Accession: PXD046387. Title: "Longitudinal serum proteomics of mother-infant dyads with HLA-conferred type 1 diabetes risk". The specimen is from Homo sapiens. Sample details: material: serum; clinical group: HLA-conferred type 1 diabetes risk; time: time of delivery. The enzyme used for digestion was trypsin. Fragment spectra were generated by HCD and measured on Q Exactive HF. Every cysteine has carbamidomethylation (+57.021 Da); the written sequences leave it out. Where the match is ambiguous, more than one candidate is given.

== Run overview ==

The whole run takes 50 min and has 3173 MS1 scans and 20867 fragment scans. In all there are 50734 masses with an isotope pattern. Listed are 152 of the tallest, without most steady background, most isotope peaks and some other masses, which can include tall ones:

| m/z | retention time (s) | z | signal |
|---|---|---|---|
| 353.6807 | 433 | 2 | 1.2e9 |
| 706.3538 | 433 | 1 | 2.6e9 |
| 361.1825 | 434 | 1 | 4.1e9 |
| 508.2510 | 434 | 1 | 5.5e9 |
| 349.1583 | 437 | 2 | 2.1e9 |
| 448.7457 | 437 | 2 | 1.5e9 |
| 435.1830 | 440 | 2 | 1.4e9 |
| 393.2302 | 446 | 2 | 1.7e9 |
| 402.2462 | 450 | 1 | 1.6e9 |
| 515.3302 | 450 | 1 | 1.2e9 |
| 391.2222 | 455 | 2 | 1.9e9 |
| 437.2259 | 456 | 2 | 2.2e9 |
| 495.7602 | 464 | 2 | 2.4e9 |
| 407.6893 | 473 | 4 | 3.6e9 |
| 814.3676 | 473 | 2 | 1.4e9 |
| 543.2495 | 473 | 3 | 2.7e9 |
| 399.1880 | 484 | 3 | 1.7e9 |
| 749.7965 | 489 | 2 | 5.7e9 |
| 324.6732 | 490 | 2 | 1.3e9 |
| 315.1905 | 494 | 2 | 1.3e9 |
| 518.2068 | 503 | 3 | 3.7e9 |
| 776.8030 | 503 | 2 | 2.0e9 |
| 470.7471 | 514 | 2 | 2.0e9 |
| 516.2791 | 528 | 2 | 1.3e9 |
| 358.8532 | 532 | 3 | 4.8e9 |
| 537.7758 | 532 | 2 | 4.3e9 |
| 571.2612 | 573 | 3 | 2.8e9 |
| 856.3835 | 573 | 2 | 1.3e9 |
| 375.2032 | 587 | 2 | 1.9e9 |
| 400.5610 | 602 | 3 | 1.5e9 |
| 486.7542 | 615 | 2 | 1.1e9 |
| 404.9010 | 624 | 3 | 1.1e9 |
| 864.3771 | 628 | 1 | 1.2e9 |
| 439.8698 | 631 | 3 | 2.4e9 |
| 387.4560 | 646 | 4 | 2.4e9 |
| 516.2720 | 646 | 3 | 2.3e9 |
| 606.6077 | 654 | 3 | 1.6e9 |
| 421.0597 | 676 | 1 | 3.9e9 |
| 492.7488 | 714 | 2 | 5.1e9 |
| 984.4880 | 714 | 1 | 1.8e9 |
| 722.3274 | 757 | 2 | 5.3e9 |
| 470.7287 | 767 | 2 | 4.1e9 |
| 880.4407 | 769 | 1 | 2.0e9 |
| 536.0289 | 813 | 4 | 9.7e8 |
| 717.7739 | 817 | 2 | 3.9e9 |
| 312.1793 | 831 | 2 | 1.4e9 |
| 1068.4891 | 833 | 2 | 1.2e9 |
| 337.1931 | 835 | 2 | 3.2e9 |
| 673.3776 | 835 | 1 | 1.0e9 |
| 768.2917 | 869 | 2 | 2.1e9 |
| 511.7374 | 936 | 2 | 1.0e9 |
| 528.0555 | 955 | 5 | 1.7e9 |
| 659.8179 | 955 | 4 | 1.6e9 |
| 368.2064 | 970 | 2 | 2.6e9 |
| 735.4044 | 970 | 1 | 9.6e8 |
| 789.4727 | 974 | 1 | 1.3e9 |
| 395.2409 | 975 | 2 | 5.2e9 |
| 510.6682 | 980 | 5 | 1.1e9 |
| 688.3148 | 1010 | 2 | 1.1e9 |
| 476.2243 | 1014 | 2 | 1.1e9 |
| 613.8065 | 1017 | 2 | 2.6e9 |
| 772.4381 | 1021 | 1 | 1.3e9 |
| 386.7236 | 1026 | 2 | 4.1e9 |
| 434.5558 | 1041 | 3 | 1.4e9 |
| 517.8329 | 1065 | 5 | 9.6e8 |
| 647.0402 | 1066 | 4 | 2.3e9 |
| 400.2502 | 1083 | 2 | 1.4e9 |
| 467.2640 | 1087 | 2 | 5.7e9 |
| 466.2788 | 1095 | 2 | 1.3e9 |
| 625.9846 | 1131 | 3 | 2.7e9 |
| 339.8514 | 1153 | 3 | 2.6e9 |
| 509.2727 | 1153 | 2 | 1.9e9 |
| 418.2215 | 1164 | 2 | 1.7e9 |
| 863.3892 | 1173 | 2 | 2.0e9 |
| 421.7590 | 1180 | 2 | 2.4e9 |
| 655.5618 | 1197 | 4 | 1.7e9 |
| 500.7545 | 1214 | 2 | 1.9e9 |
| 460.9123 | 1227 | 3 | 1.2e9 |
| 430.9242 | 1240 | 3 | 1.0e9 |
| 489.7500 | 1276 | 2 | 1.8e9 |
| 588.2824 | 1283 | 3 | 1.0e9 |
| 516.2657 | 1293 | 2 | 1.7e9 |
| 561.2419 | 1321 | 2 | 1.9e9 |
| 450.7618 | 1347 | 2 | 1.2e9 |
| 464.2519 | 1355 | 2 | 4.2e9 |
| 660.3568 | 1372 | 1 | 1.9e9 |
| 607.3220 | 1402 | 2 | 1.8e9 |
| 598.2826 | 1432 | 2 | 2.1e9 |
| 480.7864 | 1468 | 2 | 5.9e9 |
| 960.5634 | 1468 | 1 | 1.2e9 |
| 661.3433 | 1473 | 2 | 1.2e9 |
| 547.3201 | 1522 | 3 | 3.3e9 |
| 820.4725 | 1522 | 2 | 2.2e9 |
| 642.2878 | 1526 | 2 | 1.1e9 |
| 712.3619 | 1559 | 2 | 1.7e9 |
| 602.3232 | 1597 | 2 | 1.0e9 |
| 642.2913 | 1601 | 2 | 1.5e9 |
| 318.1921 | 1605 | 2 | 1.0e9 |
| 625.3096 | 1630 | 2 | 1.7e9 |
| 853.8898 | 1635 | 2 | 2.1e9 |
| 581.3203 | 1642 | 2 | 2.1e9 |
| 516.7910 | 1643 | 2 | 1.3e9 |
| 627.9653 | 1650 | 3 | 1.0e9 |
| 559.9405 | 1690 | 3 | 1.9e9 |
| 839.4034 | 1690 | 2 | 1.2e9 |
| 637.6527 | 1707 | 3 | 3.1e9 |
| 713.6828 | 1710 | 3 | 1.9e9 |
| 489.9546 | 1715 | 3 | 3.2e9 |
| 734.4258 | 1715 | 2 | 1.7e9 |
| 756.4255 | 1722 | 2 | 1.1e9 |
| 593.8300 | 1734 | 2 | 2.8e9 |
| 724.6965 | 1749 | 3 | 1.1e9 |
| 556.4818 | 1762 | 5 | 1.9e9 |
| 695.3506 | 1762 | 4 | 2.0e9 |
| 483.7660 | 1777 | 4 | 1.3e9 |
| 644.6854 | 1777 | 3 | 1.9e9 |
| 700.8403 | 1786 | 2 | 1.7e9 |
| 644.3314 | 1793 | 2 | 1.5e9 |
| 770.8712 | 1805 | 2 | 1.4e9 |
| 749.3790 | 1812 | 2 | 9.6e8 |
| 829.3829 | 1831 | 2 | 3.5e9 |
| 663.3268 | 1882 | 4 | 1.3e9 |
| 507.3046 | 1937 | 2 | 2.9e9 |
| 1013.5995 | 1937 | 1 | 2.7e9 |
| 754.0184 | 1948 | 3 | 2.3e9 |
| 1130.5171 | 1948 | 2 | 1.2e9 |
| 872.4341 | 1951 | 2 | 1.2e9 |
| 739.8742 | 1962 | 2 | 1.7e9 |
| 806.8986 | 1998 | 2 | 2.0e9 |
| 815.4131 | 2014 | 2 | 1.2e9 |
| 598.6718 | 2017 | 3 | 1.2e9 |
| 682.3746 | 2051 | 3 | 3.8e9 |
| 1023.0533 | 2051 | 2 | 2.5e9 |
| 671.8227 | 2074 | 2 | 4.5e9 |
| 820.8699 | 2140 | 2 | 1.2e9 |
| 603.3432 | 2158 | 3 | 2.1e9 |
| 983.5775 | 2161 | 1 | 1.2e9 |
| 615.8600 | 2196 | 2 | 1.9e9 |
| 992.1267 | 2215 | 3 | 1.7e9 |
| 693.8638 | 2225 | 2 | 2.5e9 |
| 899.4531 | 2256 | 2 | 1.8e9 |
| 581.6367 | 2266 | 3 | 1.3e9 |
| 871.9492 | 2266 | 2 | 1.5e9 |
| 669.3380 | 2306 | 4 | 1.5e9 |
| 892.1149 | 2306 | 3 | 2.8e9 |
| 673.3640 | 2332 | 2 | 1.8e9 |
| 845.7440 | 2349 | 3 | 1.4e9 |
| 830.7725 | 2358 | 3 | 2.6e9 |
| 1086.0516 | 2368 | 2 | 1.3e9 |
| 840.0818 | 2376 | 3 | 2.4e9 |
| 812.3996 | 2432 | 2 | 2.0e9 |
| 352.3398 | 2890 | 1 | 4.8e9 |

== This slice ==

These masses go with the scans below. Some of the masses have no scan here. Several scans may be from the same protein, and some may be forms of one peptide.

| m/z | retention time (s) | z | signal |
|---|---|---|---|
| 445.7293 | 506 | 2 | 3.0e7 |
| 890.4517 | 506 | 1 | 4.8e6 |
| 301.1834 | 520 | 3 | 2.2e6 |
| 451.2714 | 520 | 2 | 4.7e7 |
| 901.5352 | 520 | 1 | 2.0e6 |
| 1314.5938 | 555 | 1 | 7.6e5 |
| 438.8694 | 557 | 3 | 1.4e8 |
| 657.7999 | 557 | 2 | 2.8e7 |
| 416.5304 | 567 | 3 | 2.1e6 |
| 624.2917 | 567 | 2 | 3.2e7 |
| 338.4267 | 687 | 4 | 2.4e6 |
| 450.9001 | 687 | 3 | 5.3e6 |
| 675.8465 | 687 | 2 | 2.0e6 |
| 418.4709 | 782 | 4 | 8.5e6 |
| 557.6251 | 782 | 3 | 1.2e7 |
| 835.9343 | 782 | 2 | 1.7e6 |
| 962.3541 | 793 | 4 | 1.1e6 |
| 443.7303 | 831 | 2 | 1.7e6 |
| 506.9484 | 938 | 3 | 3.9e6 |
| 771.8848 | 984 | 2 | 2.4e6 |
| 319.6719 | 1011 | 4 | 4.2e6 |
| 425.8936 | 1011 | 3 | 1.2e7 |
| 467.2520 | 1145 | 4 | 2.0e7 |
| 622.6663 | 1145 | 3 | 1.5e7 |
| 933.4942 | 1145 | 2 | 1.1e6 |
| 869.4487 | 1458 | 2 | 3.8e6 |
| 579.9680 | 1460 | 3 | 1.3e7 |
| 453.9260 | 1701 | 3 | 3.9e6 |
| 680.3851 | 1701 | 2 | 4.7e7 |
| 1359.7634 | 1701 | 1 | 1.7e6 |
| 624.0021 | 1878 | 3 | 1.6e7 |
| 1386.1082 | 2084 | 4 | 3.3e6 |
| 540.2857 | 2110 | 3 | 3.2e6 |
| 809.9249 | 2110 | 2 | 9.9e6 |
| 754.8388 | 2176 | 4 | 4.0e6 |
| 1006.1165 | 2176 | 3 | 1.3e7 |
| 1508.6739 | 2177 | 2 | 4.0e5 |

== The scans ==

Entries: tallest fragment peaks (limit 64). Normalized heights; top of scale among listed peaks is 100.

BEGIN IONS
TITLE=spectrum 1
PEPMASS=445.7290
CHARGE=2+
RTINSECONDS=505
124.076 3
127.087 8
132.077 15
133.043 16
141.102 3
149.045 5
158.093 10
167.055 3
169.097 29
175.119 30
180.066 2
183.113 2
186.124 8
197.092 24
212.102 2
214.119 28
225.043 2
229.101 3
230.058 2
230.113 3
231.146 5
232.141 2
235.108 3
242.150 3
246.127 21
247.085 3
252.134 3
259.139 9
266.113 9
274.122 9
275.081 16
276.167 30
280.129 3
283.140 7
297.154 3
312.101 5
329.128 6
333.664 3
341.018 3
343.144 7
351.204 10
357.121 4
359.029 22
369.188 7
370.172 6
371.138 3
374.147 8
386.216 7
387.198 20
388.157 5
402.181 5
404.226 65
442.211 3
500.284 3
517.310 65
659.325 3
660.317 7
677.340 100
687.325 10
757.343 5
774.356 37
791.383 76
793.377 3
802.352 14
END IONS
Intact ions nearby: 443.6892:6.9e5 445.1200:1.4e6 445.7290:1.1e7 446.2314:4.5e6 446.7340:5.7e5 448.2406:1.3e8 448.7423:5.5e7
Peak annotations: 175.119 = y1 +R; 276.167 = y2 +T; 404.226 = y3 +Q; 517.310 = y4 +L; 677.340 = y5 +C; 791.383 = y6 +N; 214.119 = b2 +VN; 374.147 = b3 +C; 158.093 = y1-NH3; 259.139 = y2-NH3; 386.216 = y3-H2O; 387.198 = y3-NH3; 500.284 = y4-NH3; 659.325 = y5-H2O; 660.317 = y5-NH3; 774.356 = y6-NH3; 197.092 = b2-NH3; 357.121 = b3-NH3; 186.124 = a2; 212.102 = internal-QT-H2O; 230.113 = internal-QT; 242.150 = internal-LQ; 246.127 = internal-CL-CO; 247.085 = internal-NC-CO; 274.122 = internal-CL; 275.081 = internal-NC; 402.181 = internal-CLQ; 133.043 = imm(C(cam))
Match: VNCLQTR - high
Protein: Afamin (AFM, P43652)

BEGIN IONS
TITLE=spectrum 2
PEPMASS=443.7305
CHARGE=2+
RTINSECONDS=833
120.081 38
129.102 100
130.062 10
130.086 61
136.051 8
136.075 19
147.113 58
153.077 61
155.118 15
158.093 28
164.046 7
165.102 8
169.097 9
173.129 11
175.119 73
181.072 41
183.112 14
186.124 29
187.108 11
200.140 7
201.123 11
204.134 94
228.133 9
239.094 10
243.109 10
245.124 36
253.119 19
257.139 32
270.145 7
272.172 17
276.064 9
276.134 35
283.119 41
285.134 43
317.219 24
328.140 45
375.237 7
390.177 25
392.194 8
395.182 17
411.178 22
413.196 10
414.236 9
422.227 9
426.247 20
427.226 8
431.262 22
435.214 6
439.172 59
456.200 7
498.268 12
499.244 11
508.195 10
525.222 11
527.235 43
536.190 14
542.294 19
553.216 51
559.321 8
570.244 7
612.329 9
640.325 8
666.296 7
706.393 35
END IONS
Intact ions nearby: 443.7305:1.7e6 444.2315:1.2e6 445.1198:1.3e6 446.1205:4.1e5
Peak annotations: 147.113 = y1 +K; 204.134 = y2 +G; 317.219 = y3 +L; 431.262 = y4 +N; 559.321 = y5 +Q; 706.393 = y6 +F; 181.072 = b1 +[+43.0058]-H; 328.140 = b2 +F; 456.200 = b3 +Q; 570.244 = b4 +N; 129.102 = y1-H2O; 130.086 = y1-NH3; 186.124 = y2-H2O; 187.108 = y2-NH3; 414.236 = y4-NH3; 542.294 = y5-NH3; 439.172 = b3-NH3; 553.216 = b4-NH3; 666.296 = b5-NH3; 153.077 = a1; 435.214 = precursor-NH3^2+; 200.140 = internal-NL-CO; 228.133 = internal-NL; 243.109 = internal-QN; 276.134 = internal-FQ; 390.177 = internal-FQN; 120.081 = imm(F)
Match: [+43.0058]-HFQNLGK - fairly high
Protein: Afamin (AFM, P43652)

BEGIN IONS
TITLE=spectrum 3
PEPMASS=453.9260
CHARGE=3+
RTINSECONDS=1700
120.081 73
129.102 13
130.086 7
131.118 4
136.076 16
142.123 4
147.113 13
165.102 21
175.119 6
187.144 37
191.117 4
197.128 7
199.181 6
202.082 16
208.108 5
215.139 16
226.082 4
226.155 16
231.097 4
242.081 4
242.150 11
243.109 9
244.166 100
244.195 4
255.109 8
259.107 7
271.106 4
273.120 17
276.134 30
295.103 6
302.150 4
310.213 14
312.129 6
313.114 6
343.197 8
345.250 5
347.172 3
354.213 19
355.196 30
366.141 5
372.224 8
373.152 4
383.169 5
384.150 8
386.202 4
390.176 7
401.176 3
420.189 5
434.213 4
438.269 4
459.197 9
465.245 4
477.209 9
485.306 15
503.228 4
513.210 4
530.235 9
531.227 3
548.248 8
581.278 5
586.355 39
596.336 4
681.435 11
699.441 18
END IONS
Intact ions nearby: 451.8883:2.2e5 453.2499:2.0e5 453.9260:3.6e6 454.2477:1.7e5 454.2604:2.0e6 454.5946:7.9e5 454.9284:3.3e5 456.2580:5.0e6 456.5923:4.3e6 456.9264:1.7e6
Peak annotations: 147.113 = y1 +K; 244.166 = y2 +P; 372.224 = y3 +Q; 485.306 = y4 +I; 586.355 = y5 +T; 699.441 = y6 +L; 276.134 = b2 +FQ; 390.176 = b3 +N; 477.209 = b4 +S; 548.248 = b5 +A; 129.102 = y1-H2O; 130.086 = y1-NH3; 226.155 = y2-H2O; 354.213 = y3-H2O; 355.196 = y3-NH3; 681.435 = y6-H2O; 259.107 = b2-NH3; 373.152 = b3-NH3; 459.197 = b4-H2O; 530.235 = b5-H2O; 187.144 = internal-LT-CO; 197.128 = internal-LT-H2O; 202.082 = internal-NS; 215.139 = internal-LT; 242.150 = internal-IQ; 243.109 = internal-QN; 255.109 = internal-NSA-H2O; 273.120 = internal-NSA; 343.197 = internal-TIQ; 386.202 = internal-NSAI; 401.176 = internal-QNSA; 120.081 = imm(F)
Match: FQNSAILTIQPK - high
Protein: Complement C5 (C5, P01031)

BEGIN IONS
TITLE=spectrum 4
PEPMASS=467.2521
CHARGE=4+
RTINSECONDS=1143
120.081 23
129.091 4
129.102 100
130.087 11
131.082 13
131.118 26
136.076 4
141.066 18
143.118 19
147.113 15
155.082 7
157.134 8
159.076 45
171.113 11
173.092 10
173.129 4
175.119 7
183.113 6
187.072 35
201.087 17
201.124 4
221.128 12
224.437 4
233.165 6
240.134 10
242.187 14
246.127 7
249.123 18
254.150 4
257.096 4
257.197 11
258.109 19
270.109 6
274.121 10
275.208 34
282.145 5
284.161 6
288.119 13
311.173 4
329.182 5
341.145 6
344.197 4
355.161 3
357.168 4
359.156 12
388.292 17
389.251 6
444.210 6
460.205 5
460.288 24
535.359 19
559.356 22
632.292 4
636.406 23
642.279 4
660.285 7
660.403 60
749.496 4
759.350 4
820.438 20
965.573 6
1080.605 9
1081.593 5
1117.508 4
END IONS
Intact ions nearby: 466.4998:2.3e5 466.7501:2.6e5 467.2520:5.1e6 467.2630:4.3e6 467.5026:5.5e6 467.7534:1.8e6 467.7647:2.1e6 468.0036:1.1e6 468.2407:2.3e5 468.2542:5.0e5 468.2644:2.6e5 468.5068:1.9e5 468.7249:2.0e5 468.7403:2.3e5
Peak annotations: 147.113 = y1 +K; 275.208 = y2 +K; 388.292 = y3 +I; 535.359 = y4 +F; 636.406 = y5 +T; 749.496 = y6 +I; 965.573 = y8 +SE; 1080.605 = y9 +D; 159.076 = b2 +TG; 288.119 = b3 +E; 359.156 = b4 +A; 1117.508 = b11; 129.102 = y1-H2O; 130.087 = y1-NH3; 257.197 = y2-H2O; 141.066 = b2-H2O; 270.109 = b3-H2O; 341.145 = b4-H2O; 131.082 = a2; 258.109 = internal-GEA; 311.173 = internal-AEK-H2O; 329.182 = internal-AEK; 444.210 = internal-AEKD; 460.205 = internal-EKDS; 120.081 = imm(F)
Match: TGEAVAEKDSEITFIKK - high
Protein: Complement C5 (C5, P01031)
Likely co-fragmented peptide: LCTVATLR/2 at m/z 467.26, with 175.119 = y1; 274.121 = b2; 389.251 = y3; 460.288 = y4; 559.356 = y5; 660.403 = y6; 820.438 = y7

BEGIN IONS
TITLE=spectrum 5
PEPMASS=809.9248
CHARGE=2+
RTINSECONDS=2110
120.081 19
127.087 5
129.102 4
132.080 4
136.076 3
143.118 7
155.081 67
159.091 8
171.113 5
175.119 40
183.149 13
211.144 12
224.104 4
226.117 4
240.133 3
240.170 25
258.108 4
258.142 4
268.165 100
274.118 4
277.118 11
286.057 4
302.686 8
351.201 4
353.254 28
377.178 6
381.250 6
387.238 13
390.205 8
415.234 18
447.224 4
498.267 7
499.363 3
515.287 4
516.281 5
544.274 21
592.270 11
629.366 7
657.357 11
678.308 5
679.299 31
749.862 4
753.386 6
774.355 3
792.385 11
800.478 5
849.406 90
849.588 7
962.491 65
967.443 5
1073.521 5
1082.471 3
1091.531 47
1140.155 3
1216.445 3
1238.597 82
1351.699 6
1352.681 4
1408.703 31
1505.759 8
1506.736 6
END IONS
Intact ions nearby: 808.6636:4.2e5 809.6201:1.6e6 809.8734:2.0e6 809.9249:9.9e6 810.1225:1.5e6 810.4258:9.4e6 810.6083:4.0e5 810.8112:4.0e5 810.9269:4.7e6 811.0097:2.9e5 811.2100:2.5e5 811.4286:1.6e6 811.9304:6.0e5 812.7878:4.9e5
Peak annotations: 175.119 = y1 +R; 377.178 = y3 +SD; 592.270 = y5 +SQ; 679.299 = y6 +S; 792.385 = y7 +I; 849.406 = y8 +G; 962.491 = y9 +L; 1091.531 = y10 +E; 1238.597 = y11 +F; 1408.703 = y13 +GI; 1505.759 = y14 +P; 753.386 = y14^2+; 211.144 = b2 +IP; 268.165 = b3 +G; 381.250 = b4 +I; 657.357 = b6 +FE; 1073.521 = y10-H2O; 183.149 = a2; 240.170 = a3; 353.254 = a4; 629.366 = a6; 127.087 = internal-PG-CO; 143.118 = internal-GI-CO; 155.081 = internal-PG; 171.113 = internal-GI; 277.118 = internal-FE; 390.205 = internal-IFE; 415.234 = internal-PGIF; 447.224 = internal-GIFE; 544.274 = internal-PGIFE; 120.081 = imm(F)
Match: IPGIFELGISSQSDR - high
Protein: Complement component C8 beta chain (C8B, P07358)

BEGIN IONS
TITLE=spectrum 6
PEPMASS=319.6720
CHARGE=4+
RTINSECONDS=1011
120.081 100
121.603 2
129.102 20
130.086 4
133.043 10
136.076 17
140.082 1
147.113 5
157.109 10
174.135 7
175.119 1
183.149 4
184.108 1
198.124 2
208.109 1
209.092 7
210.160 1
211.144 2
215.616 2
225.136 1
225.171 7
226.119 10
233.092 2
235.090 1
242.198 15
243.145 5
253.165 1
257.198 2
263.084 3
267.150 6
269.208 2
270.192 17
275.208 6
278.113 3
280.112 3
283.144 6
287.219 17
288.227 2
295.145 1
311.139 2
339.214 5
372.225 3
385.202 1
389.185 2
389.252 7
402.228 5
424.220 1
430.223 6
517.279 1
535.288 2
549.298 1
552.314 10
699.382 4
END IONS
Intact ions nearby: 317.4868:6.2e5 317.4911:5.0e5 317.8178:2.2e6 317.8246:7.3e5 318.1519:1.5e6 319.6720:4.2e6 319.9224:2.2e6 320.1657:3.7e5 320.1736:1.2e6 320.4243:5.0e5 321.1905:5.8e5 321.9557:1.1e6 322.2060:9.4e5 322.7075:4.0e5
Peak annotations: 147.113 = y1 +K; 275.208 = y2 +K; 389.252 = y3 +N; 552.314 = y4 +Y; 699.382 = y5 +F; 270.192 = b2 +RL; 430.223 = b3 +C; 215.616 = b3^2+; 129.102 = y1-H2O; 130.086 = y1-NH3; 257.198 = y2-H2O; 372.225 = y3-NH3; 535.288 = y4-NH3; 253.165 = b2-NH3; 242.198 = a2; 402.228 = a3; 243.145 = internal-NK; 267.150 = internal-FF-CO; 278.113 = internal-YN; 283.144 = internal-FY-CO; 295.145 = internal-FF; 311.139 = internal-FY; 120.081 = imm(F); 133.043 = imm(C(cam)); 136.076 = imm(Y)
Match: RLCFFYNKK - high
Protein: Afamin (AFM, P43652)

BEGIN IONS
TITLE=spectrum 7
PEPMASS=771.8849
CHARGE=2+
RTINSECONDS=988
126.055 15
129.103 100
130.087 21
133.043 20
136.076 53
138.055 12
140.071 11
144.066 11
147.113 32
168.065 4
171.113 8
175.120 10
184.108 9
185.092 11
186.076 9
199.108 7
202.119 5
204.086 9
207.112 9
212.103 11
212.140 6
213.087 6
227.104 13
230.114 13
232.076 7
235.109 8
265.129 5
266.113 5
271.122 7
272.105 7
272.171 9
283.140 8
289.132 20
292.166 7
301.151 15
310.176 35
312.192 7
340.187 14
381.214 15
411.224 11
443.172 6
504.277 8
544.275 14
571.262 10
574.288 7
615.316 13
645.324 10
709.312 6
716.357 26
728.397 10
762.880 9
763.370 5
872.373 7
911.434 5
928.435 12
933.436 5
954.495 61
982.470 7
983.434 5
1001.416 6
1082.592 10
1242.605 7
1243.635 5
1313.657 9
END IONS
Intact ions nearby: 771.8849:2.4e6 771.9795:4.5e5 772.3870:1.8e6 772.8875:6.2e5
Peak annotations: 147.113 = y1 +K; 310.176 = y2 +Y; 381.214 = y3 +A; 544.275 = y4 +Y; 615.316 = y5 +A; 728.397 = y6 +I; 954.495 = y8 +PE; 1082.592 = y9 +K; 1313.657 = y11 +AC; 230.114 = b2 +QT; 301.151 = b3 +A; 129.103 = y1-H2O; 130.087 = y1-NH3; 292.166 = y2-H2O; 212.103 = b2-H2O; 213.087 = b2-NH3; 283.140 = b3-H2O; 443.172 = b4-H2O; 571.262 = b5-H2O; 911.434 = b8-NH3; 982.470 = b9-NH3; 202.119 = a2; 762.880 = precursor-H2O^2+; 763.370 = precursor-NH3^2+; 199.108 = internal-PE-CO; 207.112 = internal-AY-CO; 227.104 = internal-PE; 232.076 = internal-AC; 235.109 = internal-AY; 289.132 = internal-CK; 340.187 = internal-PEI; 411.224 = internal-PEIA; 574.288 = internal-PEIAY; 645.324 = internal-PEIAYA; 133.043 = imm(C(cam)); 136.076 = imm(Y)
Match: QTACKPEIAYAYK - high
Protein: Complement C5 (C5, P01031)

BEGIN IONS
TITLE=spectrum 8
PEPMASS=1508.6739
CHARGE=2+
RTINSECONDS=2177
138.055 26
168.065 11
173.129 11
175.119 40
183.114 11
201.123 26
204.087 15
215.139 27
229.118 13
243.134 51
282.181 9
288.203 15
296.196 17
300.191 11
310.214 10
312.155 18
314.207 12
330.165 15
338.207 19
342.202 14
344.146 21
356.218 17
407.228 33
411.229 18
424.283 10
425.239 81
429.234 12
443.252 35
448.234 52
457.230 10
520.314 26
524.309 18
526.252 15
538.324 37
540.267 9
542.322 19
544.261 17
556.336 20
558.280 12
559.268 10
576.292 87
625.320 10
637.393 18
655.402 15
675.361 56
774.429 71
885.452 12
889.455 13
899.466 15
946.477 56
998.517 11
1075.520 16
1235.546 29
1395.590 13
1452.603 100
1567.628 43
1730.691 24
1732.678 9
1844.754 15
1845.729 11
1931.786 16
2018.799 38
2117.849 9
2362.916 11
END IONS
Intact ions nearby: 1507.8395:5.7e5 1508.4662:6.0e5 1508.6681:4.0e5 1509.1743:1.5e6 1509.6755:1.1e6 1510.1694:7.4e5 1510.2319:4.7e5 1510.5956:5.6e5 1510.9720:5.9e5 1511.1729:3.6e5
Peak annotations: 175.119 = y1 +R; 288.203 = y2 +I; 448.234 = y3 +C; 576.292 = y4 +Q; 675.361 = y5 +V; 774.429 = y6 +V; 889.455 = y7 +D; 946.477 = y8 +G; 1075.520 = y9 +E; 1235.546 = y10 +C; 1395.590 = y11 +C; 1452.603 = y12 +G; 1567.628 = y13 +D; 1730.691 = y14 +Y; 2018.799 = y17 +SSN; 243.134 = b2 +EL; 356.218 = b3 +I; 443.252 = b4 +S; 556.336 = b5 +L; 655.402 = b6 +V; 899.466 = b8 +ED; 558.280 = y4-H2O; 559.268 = y4-NH3; 338.207 = b3-H2O; 425.239 = b4-H2O; 538.324 = b5-H2O; 637.393 = b6-H2O; 215.139 = a2; 173.129 = internal-IS-CO; 183.114 = internal-IS-H2O; 201.123 = internal-IS; 229.118 = internal-VE; 282.181 = internal-SLV-H2O; 296.196 = internal-LIS-H2O; 300.191 = internal-SLV; 314.207 = internal-LIS; 342.202 = internal-LVE; 344.146 = internal-VED; 429.234 = internal-SLVE; 457.230 = internal-LVED
Match: ELISLVEDVSSNYDGCCEGDVVQCIR - high
Protein: Afamin (AFM, P43652)

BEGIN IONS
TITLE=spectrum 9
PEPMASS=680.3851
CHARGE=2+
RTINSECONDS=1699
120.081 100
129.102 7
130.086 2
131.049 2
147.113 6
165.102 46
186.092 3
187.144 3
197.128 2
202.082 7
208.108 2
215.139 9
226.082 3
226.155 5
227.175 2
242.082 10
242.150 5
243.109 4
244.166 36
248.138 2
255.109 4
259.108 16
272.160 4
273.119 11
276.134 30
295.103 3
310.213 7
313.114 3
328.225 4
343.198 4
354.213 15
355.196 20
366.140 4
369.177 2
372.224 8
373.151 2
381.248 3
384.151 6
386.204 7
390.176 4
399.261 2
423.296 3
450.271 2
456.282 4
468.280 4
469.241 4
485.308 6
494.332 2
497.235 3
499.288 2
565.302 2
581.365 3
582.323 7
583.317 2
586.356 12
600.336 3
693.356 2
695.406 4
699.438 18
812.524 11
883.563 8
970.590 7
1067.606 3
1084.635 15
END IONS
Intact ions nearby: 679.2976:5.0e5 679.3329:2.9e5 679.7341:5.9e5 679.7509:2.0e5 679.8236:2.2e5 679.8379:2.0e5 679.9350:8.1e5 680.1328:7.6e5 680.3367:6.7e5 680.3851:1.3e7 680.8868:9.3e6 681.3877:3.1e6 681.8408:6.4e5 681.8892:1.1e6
The same neutral mass as scan 3, at another charge and at about the same time. Shared peaks include scan 3's b2, b3, y1, y2, y3, y4, y5 and y6.
Peak annotations: 147.113 = y1 +K; 244.166 = y2 +P; 372.224 = y3 +Q; 485.308 = y4 +I; 586.356 = y5 +T; 699.438 = y6 +L; 812.524 = y7 +I; 883.563 = y8 +A; 970.590 = y9 +S; 1084.635 = y10 +N; 276.134 = b2 +FQ; 390.176 = b3 +N; 129.102 = y1-H2O; 130.086 = y1-NH3; 226.155 = y2-H2O; 354.213 = y3-H2O; 355.196 = y3-NH3; 468.280 = y4-NH3; 1067.606 = y10-NH3; 259.108 = b2-NH3; 373.151 = b3-NH3; 248.138 = a2; 187.144 = internal-LT-CO; 197.128 = internal-LT-H2O; 202.082 = internal-NS; 215.139 = internal-LT; 227.175 = internal-IL; 242.150 = internal-IQ; 243.109 = internal-QN; 255.109 = internal-NSA-H2O; 272.160 = internal-SAI; 273.119 = internal-NSA; 310.213 = internal-ILT-H2O; 328.225 = internal-ILT; 343.198 = internal-TIQ; 386.204 = internal-NSAI; 399.261 = internal-AILT; 456.282 = internal-LTIQ; 120.081 = imm(F)
Match: FQNSAILTIQPK - high
Protein: Complement C5 (C5, P01031)

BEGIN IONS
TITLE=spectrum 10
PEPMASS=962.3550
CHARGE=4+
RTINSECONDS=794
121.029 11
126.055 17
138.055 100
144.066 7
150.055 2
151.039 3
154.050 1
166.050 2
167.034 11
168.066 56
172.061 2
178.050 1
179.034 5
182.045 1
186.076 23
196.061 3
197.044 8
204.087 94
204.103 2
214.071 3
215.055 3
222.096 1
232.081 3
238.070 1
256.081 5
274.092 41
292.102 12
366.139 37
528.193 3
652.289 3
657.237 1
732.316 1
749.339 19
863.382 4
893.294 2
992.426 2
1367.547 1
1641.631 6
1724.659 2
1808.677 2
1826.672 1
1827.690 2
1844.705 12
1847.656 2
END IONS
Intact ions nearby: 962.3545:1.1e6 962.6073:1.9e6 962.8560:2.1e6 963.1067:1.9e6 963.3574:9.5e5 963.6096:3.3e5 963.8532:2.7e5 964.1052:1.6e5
Peak annotations: 652.289 = y5; 749.339 = y6 +P; 863.382 = y7 +N; 992.426 = y8 +E; 1367.547 = y11 +CNT; 893.294 = b7; 732.316 = y6-NH3; 138.055 = ox HexNAc fragment; 144.066 = ox HexNAc fragment; 168.066 = ox HexNAc-2H2O; 186.076 = ox HexNAc-H2O; 204.087 = ox HexNAc; 274.092 = ox NeuAc-H2O; 292.102 = ox NeuAc; 366.139 = ox HexHexNAc; 528.193 = ox Hex2HexNAc; 657.237 = ox HexHexNAcNeuAc; 1641.631 = Y0; 1844.705 = Y1
Match: N[+2204.7724]CCNTENPPGCYR - fairly high
Protein: Afamin (AFM, P43652)

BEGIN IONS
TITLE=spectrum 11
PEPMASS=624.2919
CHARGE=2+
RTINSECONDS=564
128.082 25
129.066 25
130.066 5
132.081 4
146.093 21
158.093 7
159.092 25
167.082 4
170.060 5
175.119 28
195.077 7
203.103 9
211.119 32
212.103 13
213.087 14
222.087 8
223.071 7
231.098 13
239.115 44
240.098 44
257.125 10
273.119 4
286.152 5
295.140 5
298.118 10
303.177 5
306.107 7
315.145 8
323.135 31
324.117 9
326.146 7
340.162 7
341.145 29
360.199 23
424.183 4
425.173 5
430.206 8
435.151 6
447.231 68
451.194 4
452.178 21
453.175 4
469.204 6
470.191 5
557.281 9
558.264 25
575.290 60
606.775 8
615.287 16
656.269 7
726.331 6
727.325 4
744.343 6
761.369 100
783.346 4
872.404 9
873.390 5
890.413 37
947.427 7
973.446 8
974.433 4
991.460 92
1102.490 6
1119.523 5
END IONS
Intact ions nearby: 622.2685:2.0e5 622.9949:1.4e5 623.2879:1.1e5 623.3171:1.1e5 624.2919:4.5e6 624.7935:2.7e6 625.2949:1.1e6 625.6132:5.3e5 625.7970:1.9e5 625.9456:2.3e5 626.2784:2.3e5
Peak annotations: 175.119 = y1 +R; 303.177 = y2 +Q; 360.199 = y3 +G; 447.231 = y4 +S; 575.290 = y5 +Q; 761.369 = y6 +W; 890.413 = y7 +E; 991.460 = y8 +T; 1119.523 = y9 +Q; 257.125 = b2 +QQ; 158.093 = y1-NH3; 286.152 = y2-NH3; 430.206 = y4-NH3; 557.281 = y5-H2O; 558.264 = y5-NH3; 744.343 = y6-NH3; 872.404 = y7-H2O; 873.390 = y7-NH3; 973.446 = y8-H2O; 974.433 = y8-NH3; 1102.490 = y9-NH3; 239.115 = b2-H2O; 240.098 = b2-NH3; 340.162 = b3-H2O; 341.145 = b3-NH3; 469.204 = b4-H2O; 470.191 = b4-NH3; 656.269 = b5-NH3; 783.346 = b6-H2O; 615.287 = precursor-H2O^2+; 203.103 = internal-TE-CO; 213.087 = internal-TE-H2O; 231.098 = internal-TE; 273.119 = internal-QSG; 315.145 = internal-WQ; 159.092 = imm(W)
Match: QQTEWQSGQR - high
Protein: Apolipoprotein E (APOE, P02649)

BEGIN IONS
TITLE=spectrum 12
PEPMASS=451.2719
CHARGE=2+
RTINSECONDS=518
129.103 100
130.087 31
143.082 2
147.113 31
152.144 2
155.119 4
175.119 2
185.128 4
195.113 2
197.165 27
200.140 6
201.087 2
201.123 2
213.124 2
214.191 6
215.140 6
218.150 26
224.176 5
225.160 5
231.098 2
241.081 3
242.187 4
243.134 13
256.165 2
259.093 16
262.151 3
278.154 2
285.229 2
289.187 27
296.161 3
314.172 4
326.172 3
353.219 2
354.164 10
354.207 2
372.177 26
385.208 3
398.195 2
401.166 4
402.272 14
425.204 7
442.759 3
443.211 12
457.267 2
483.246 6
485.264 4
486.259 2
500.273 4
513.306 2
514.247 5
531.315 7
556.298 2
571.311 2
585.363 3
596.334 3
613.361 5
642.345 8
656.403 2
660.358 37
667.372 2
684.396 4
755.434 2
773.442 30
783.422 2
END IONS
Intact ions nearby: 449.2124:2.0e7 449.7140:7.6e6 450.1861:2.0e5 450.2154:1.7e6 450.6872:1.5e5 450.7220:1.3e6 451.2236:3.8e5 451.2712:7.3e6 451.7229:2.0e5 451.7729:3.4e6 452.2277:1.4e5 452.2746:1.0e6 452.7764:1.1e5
Peak annotations: 147.113 = y1 +K; 218.150 = y2 +A; 289.187 = y3 +A; 402.272 = y4 +I; 531.315 = y5 +E; 660.358 = y6 +E; 773.442 = y7 +I; 242.187 = b2 +KI; 500.273 = b4 +EE; 613.361 = b5 +I; 684.396 = b6 +A; 755.434 = b7 +A; 129.103 = y1-H2O; 130.087 = y1-NH3; 200.140 = y2-H2O; 201.123 = y2-NH3; 513.306 = y5-H2O; 642.345 = y6-H2O; 224.176 = b2-H2O; 225.160 = b2-NH3; 353.219 = b3-H2O; 354.207 = b3-NH3; 483.246 = b4-NH3; 596.334 = b5-NH3; 667.372 = b6-NH3; 214.191 = a2; 585.363 = a5; 656.403 = a6; 442.759 = precursor-NH3^2+; 143.082 = internal-AA; 185.128 = internal-IA; 215.140 = internal-IE-CO; 231.098 = internal-EE-CO; 241.081 = internal-EE-H2O; 243.134 = internal-IE; 256.165 = internal-IAA; 259.093 = internal-EE; 296.161 = internal-EIA-H2O; 314.172 = internal-EIA; 354.164 = internal-IEE-H2O; 372.177 = internal-IEE; 385.208 = internal-EIAA; 485.264 = internal-IEEI
Match: KIEEIAAK - high
Protein: Complement C5 (C5, P01031)

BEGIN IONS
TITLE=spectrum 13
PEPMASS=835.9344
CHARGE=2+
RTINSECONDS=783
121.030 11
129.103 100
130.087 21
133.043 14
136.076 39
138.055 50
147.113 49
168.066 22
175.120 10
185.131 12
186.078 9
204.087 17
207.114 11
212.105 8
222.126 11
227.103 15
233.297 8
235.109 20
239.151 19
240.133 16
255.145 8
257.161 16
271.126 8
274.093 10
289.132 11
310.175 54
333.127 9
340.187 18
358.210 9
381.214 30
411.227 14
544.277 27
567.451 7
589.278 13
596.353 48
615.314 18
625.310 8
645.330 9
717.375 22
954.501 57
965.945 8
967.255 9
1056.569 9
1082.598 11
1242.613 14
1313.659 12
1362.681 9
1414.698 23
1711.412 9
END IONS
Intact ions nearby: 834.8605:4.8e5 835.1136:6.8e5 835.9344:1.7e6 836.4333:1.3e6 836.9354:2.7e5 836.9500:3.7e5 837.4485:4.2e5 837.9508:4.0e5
Against scan 7, the neutral mass is about 128.10 Da heavier. The peaks in common include that scan's y1, y2, y3, y4, y5, y8, y9 and y11. Moved by the same mass: that scan's b2 to 358.210 (b3 here).
Peak annotations: 147.113 = y1 +K; 310.175 = y2 +Y; 381.214 = y3 +A; 544.277 = y4 +Y; 615.314 = y5 +A; 954.501 = y8 +PEI; 1082.598 = y9 +K; 1242.613 = y10 +C; 1313.659 = y11 +A; 1414.698 = y12 +T; 257.161 = b2 +KQ; 358.210 = b3 +T; 589.278 = b5 +AC; 717.375 = b6 +K; 1056.569 = b9 +PEI; 129.103 = y1-H2O; 130.087 = y1-NH3; 239.151 = b2-H2O; 240.133 = b2-NH3; 185.131 = internal-IA; 207.114 = internal-AY-CO; 227.103 = internal-PE; 235.109 = internal-AY; 289.132 = internal-CK; 340.187 = internal-PEI; 411.227 = internal-PEIA; 645.330 = internal-PEIAYA; 133.043 = imm(C(cam)); 136.076 = imm(Y)
Match: KQTACKPEIAYAYK - high
Protein: Complement C5 (C5, P01031)

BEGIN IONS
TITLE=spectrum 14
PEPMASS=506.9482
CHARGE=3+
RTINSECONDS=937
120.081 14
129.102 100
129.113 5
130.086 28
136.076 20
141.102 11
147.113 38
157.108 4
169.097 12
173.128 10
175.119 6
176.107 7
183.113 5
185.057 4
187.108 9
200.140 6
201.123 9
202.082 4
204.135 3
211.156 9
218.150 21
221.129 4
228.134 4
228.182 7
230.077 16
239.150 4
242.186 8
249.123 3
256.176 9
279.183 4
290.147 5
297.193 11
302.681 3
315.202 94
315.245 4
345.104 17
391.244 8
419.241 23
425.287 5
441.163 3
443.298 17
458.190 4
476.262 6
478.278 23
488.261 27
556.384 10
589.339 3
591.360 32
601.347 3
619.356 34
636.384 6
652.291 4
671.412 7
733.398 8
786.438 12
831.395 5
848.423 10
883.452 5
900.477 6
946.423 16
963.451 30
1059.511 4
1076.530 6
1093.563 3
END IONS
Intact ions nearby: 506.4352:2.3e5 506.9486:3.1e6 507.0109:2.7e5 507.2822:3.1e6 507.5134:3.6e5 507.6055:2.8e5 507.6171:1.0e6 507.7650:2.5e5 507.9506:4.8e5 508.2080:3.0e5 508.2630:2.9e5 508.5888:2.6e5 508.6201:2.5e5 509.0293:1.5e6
Peak annotations: 147.113 = y1 +K; 218.150 = y2 +A; 315.202 = y3 +P; 443.298 = y4 +K; 556.384 = y5 +L; 671.412 = y6 +D; 786.438 = y7 +D; 900.477 = y8 +N; 256.176 = b2 +RV; 419.241 = b3 +Y; 619.356 = b5 +SL; 733.398 = b6 +N; 848.423 = b7 +D; 963.451 = b8 +D; 1076.530 = b9 +L; 129.102 = y1-H2O; 130.086 = y1-NH3; 200.140 = y2-H2O; 201.123 = y2-NH3; 297.193 = y3-H2O; 425.287 = y4-H2O; 883.452 = y8-NH3; 239.150 = b2-NH3; 120.081 = b2-NH3^2+; 488.261 = b4-H2O; 601.347 = b5-H2O; 831.395 = b7-NH3; 946.423 = b8-NH3; 1059.511 = b9-NH3; 129.113 = a1; 228.182 = a2; 391.244 = a3; 591.360 = a5; 141.102 = internal-PA-CO; 169.097 = internal-PA; 202.082 = internal-ND-CO; 228.134 = internal-LN; 230.077 = internal-ND; 242.186 = internal-LK; 345.104 = internal-NDD; 458.190 = internal-LNDD; 136.076 = imm(Y)
Match: RVYSLNDDLKPAK - high
Protein: Complement C5 (C5, P01031)

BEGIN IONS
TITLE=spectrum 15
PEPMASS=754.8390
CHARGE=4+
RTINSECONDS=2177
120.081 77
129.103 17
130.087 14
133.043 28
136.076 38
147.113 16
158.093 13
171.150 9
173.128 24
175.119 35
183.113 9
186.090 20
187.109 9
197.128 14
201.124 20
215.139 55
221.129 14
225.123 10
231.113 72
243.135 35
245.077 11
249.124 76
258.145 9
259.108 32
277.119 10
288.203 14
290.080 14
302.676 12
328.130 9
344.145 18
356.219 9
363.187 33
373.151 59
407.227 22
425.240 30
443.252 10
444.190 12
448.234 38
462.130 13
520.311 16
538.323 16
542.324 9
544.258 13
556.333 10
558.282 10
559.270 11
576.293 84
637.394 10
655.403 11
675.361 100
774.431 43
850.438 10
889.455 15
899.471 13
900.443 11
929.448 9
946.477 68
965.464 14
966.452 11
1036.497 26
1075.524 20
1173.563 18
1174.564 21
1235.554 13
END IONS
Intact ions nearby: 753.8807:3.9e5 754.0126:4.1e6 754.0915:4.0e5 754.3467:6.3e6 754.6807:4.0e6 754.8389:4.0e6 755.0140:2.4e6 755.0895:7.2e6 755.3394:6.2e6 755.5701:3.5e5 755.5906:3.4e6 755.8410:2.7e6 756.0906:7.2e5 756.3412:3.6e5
The same neutral mass as scan 8, in a different charge state and at about the same time. Recurring here: scan 8's y3, y4, y5, y6, y7, y8, y9 and y10.
Peak annotations: 175.119 = y1 +R; 288.203 = y2 +I; 448.234 = y3 +C; 576.293 = y4 +Q; 675.361 = y5 +V; 774.431 = y6 +V; 889.455 = y7 +D; 946.477 = y8 +G; 1075.524 = y9 +E; 1235.554 = y10 +C; 243.135 = b2 +EL; 356.219 = b3 +I; 443.252 = b4 +S; 556.333 = b5 +L; 655.403 = b6 +V; 899.471 = b8 +ED; 158.093 = y1-NH3; 558.282 = y4-H2O; 559.270 = y4-NH3; 929.448 = y8-NH3; 225.123 = b2-H2O; 425.240 = b4-H2O; 538.323 = b5-H2O; 637.394 = b6-H2O; 215.139 = a2; 173.128 = internal-IS-CO; 183.113 = internal-IS-H2O; 187.109 = internal-VS; 201.124 = internal-IS; 245.077 = internal-ED; 290.080 = internal-CE; 344.145 = internal-VED; 462.130 = internal-CEGD; 133.043 = imm(C(cam)); 136.076 = imm(Y)
Match: ELISLVEDVSSNYDGCCEGDVVQCIR - high
Protein: Afamin (AFM, P43652)
Likely co-fragmented peptide: EFNAETFTFHADICTLSEK/3 at m/z 754.01, with 147.113 = y1; 277.119 = b2; 363.187 = y3; 850.438 = y7; 965.464 = y8; 1036.497 = y9; 1173.563 = y10

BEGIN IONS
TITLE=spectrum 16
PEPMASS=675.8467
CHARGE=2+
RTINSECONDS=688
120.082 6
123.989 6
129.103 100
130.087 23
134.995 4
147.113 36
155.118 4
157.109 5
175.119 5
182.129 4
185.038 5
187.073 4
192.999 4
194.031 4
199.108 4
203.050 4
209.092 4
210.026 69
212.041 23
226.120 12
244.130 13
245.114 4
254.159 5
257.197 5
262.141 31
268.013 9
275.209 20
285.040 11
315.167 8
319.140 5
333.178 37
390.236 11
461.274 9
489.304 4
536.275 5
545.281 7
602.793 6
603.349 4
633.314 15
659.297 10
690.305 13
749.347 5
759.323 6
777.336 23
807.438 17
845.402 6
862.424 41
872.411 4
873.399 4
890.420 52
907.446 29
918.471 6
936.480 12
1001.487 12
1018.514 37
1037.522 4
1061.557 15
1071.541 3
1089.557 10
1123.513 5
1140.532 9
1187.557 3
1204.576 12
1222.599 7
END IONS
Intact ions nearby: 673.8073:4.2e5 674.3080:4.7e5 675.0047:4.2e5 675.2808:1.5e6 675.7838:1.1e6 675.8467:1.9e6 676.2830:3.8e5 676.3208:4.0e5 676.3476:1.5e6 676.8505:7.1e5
Peak annotations: 147.113 = y1 +K; 262.141 = y2 +D; 333.178 = y3 +A; 461.274 = y4 +K; 254.159 = b2 +RP; 690.305 = b5 +CFE; 777.336 = b6 +S; 890.420 = b7 +L; 1018.514 = b8 +K; 1089.557 = b9 +A; 545.281 = b9^2+; 1204.576 = b10 +D; 602.793 = b10^2+; 129.103 = y1-H2O; 130.087 = y1-NH3; 244.130 = y2-H2O; 245.114 = y2-NH3; 315.167 = y3-H2O; 759.323 = b6-H2O; 872.411 = b7-H2O; 873.399 = b7-NH3; 1001.487 = b8-NH3; 1071.541 = b9-H2O; 536.275 = b9-H2O^2+; 1187.557 = b10-NH3; 749.347 = a6; 862.424 = a7; 1061.557 = a9; 187.073 = internal-AD; 120.082 = imm(F)
Match: RPCFESLKADK - high
Protein: Afamin (AFM, P43652)

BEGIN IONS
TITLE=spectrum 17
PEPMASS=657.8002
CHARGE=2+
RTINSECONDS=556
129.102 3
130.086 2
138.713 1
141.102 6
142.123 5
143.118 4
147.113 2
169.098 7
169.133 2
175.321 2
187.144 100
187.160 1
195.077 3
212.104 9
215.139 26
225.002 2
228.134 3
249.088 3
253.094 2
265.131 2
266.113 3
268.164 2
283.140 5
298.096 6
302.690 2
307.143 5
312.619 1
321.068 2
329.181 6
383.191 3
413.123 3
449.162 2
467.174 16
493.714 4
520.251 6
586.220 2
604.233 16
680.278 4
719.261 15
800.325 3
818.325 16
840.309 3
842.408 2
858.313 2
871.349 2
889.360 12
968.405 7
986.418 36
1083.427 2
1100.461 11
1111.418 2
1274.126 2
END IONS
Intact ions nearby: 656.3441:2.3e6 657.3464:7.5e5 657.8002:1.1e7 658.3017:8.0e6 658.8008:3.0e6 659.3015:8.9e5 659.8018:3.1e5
Peak annotations: 147.113 = y1 +K; 307.143 = y2 +C; 467.174 = y3 +C; 604.233 = y4 +H; 719.261 = y5 +D; 818.325 = y6 +V; 889.360 = y7 +A; 986.418 = y8 +P; 493.714 = y8^2+; 1100.461 = y9 +N; 215.139 = b2 +TI; 329.181 = b3 +N; 129.102 = y1-H2O; 130.086 = y1-NH3; 449.162 = y3-H2O; 586.220 = y4-H2O; 800.325 = y6-H2O; 871.349 = y7-H2O; 968.405 = y8-H2O; 1083.427 = y9-NH3; 187.144 = a2; 141.102 = internal-PA-CO; 169.098 = internal-PA; 212.104 = internal-NP; 228.134 = internal-IN; 253.094 = internal-DH; 268.164 = internal-PAV; 283.140 = internal-NPA; 298.096 = internal-HC; 321.068 = internal-CC; 383.191 = internal-PAVD; 413.123 = internal-DHC; 520.251 = internal-PAVDH; 680.278 = internal-PAVDHC
Match: TINPAVDHCCK - high
Protein: Afamin (AFM, P43652)

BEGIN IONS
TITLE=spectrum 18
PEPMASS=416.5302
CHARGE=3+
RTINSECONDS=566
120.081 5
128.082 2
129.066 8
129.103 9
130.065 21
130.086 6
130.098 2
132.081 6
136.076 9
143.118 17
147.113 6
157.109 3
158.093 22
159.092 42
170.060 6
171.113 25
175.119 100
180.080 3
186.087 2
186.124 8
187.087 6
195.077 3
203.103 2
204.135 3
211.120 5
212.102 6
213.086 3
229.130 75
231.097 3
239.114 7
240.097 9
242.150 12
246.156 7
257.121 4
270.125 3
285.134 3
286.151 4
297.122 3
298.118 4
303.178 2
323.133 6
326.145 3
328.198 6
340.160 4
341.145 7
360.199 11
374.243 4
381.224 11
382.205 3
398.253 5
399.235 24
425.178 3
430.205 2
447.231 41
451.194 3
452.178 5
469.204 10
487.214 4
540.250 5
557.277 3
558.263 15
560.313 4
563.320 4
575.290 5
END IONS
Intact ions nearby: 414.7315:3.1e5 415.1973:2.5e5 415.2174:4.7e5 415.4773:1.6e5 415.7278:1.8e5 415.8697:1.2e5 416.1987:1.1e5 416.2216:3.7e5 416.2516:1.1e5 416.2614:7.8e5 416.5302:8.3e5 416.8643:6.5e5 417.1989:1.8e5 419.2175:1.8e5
Same neutral mass as scan 11, at another charge and at about the same time. Shared peaks include that scan's y1, y2, y3, y4 and y5.
Peak annotations: 175.119 = y1 +R; 303.178 = y2 +Q; 360.199 = y3 +G; 447.231 = y4 +S; 575.290 = y5 +Q; 487.214 = b4; 157.109 = y1-H2O; 158.093 = y1-NH3; 286.151 = y2-NH3; 430.205 = y4-NH3; 557.277 = y5-H2O; 558.263 = y5-NH3; 239.114 = b2-H2O; 240.097 = b2-NH3; 340.160 = b3-H2O; 341.145 = b3-NH3; 469.204 = b4-H2O; 229.130 = a2; 186.087 = internal-GQ; 203.103 = internal-TE-CO; 213.086 = internal-TE-H2O; 231.097 = internal-TE; 159.092 = imm(W)
Match: QQTEWQSGQR - high
Protein: Apolipoprotein E (APOE, P02649)

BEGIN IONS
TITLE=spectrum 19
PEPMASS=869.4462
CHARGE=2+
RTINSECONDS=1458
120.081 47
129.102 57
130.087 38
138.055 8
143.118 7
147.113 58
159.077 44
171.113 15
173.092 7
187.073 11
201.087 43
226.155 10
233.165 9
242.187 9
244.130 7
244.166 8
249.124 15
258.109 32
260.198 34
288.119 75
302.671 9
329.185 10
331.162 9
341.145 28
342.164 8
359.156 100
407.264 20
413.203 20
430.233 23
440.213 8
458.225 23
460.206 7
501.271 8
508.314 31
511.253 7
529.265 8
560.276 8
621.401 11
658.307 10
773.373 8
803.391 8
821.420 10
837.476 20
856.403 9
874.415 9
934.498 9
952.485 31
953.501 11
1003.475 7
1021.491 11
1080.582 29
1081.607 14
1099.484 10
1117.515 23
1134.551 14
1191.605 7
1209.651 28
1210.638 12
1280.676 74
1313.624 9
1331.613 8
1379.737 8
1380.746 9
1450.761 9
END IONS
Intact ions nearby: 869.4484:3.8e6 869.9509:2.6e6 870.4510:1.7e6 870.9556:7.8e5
Against scan 4, the neutral mass is about 128.10 Da lighter. Shared peaks include scan 4's b2, b3, b4, b11 and y1. Shifted by that mass: scan 4's y3 to 260.198 (y2 here), y4 to 407.264 (y3 here), y5 to 508.314 (y4 here), y6 to 621.401 (y5 here), y8 to 837.476 (y7 here).
Peak annotations: 147.113 = y1 +K; 260.198 = y2 +I; 407.264 = y3 +F; 508.314 = y4 +T; 621.401 = y5 +I; 837.476 = y7 +SE; 952.485 = y8 +D; 1080.582 = y9 +K; 1209.651 = y10 +E; 1280.676 = y11 +A; 1379.737 = y12 +V; 1450.761 = y13 +A; 159.077 = b2 +TG; 288.119 = b3 +E; 359.156 = b4 +A; 458.225 = b5 +V; 529.265 = b6 +A; 658.307 = b7 +E; 1117.515 = b11; 1331.613 = b13 +IT; 129.102 = y1-H2O; 130.087 = y1-NH3; 242.187 = y2-H2O; 934.498 = y8-H2O; 1191.605 = y10-H2O; 341.145 = b4-H2O; 440.213 = b5-H2O; 511.253 = b6-H2O; 1099.484 = b11-H2O; 1313.624 = b13-H2O; 331.162 = a4; 430.233 = a5; 143.118 = internal-AV-CO; 171.113 = internal-AV; 173.092 = internal-EA-CO; 187.073 = internal-GE; 201.087 = internal-EA; 244.130 = internal-KD; 249.124 = internal-TF; 258.109 = internal-GEA; 329.185 = internal-AEK; 460.206 = internal-EKDS; 120.081 = imm(F); 1380.746 = y12 iso1
Match: TGEAVAEKDSEITFIK - high
Protein: Complement C5 (C5, P01031)

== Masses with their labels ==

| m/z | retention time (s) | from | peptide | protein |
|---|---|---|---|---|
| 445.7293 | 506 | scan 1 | VNCLQTR | AFM |
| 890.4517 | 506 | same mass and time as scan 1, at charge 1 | VNCLQTR | AFM |
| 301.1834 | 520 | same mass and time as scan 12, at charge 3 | KIEEIAAK | C5 |
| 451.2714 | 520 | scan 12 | KIEEIAAK | C5 |
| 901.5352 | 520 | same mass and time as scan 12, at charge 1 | KIEEIAAK | C5 |
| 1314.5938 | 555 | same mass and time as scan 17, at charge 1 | TINPAVDHCCK | AFM |
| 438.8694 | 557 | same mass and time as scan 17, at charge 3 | TINPAVDHCCK | AFM |
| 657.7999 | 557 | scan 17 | TINPAVDHCCK | AFM |
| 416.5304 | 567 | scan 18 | QQTEWQSGQR | APOE |
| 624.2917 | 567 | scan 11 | QQTEWQSGQR | APOE |
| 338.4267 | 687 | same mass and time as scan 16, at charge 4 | RPCFESLKADK | AFM |
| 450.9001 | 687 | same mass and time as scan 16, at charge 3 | RPCFESLKADK | AFM |
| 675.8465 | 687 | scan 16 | RPCFESLKADK | AFM |
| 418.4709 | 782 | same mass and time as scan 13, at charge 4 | KQTACKPEIAYAYK | C5 |
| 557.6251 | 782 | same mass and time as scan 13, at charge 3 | KQTACKPEIAYAYK | C5 |
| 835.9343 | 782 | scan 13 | KQTACKPEIAYAYK | C5 |
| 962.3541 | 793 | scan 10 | N[+2204.7724]CCNTENPPGCYR | AFM |
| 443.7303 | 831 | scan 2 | [+43.0058]-HFQNLGK | AFM |
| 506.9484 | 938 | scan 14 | RVYSLNDDLKPAK | C5 |
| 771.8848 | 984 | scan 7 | QTACKPEIAYAYK | C5 |
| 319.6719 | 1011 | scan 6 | RLCFFYNKK | AFM |
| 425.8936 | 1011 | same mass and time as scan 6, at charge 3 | RLCFFYNKK | AFM |
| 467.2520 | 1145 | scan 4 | TGEAVAEKDSEITFIKK | C5 |
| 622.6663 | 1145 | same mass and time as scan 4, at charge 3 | TGEAVAEKDSEITFIKK | C5 |
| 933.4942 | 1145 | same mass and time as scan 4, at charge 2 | TGEAVAEKDSEITFIKK | C5 |
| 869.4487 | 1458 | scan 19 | TGEAVAEKDSEITFIK | C5 |
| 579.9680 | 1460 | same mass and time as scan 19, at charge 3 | TGEAVAEKDSEITFIK | C5 |
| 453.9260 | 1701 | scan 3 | FQNSAILTIQPK | C5 |
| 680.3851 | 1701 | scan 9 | FQNSAILTIQPK | C5 |
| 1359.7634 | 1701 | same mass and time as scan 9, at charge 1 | FQNSAILTIQPK | C5 |
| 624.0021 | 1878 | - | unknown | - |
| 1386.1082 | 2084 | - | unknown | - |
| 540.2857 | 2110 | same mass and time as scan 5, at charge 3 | IPGIFELGISSQSDR | C8B |
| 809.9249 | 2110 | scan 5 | IPGIFELGISSQSDR | C8B |
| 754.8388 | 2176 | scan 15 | ELISLVEDVSSNYDGCCEGDVVQCIR | AFM |
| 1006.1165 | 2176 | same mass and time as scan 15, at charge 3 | ELISLVEDVSSNYDGCCEGDVVQCIR | AFM |
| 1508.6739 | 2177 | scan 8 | ELISLVEDVSSNYDGCCEGDVVQCIR | AFM |

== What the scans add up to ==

- Scans 1, 2, 6, 8, 10, 15, 16 and 17: 7 peptides of Afamin (AFM, P43652). These scans cover residues 122-130, 199-205, 254-279, 383-395, 418-424, 490-500 and 507-517 of its 599 residues.
- Scans 3, 4, 7, 9, 12, 13, 14 and 19: 7 peptides of Complement C5 (C5, P01031). These scans cover residues 79-90, 144-156, 682-689, 1549-1562 and 1587-1603 of its 1676 residues.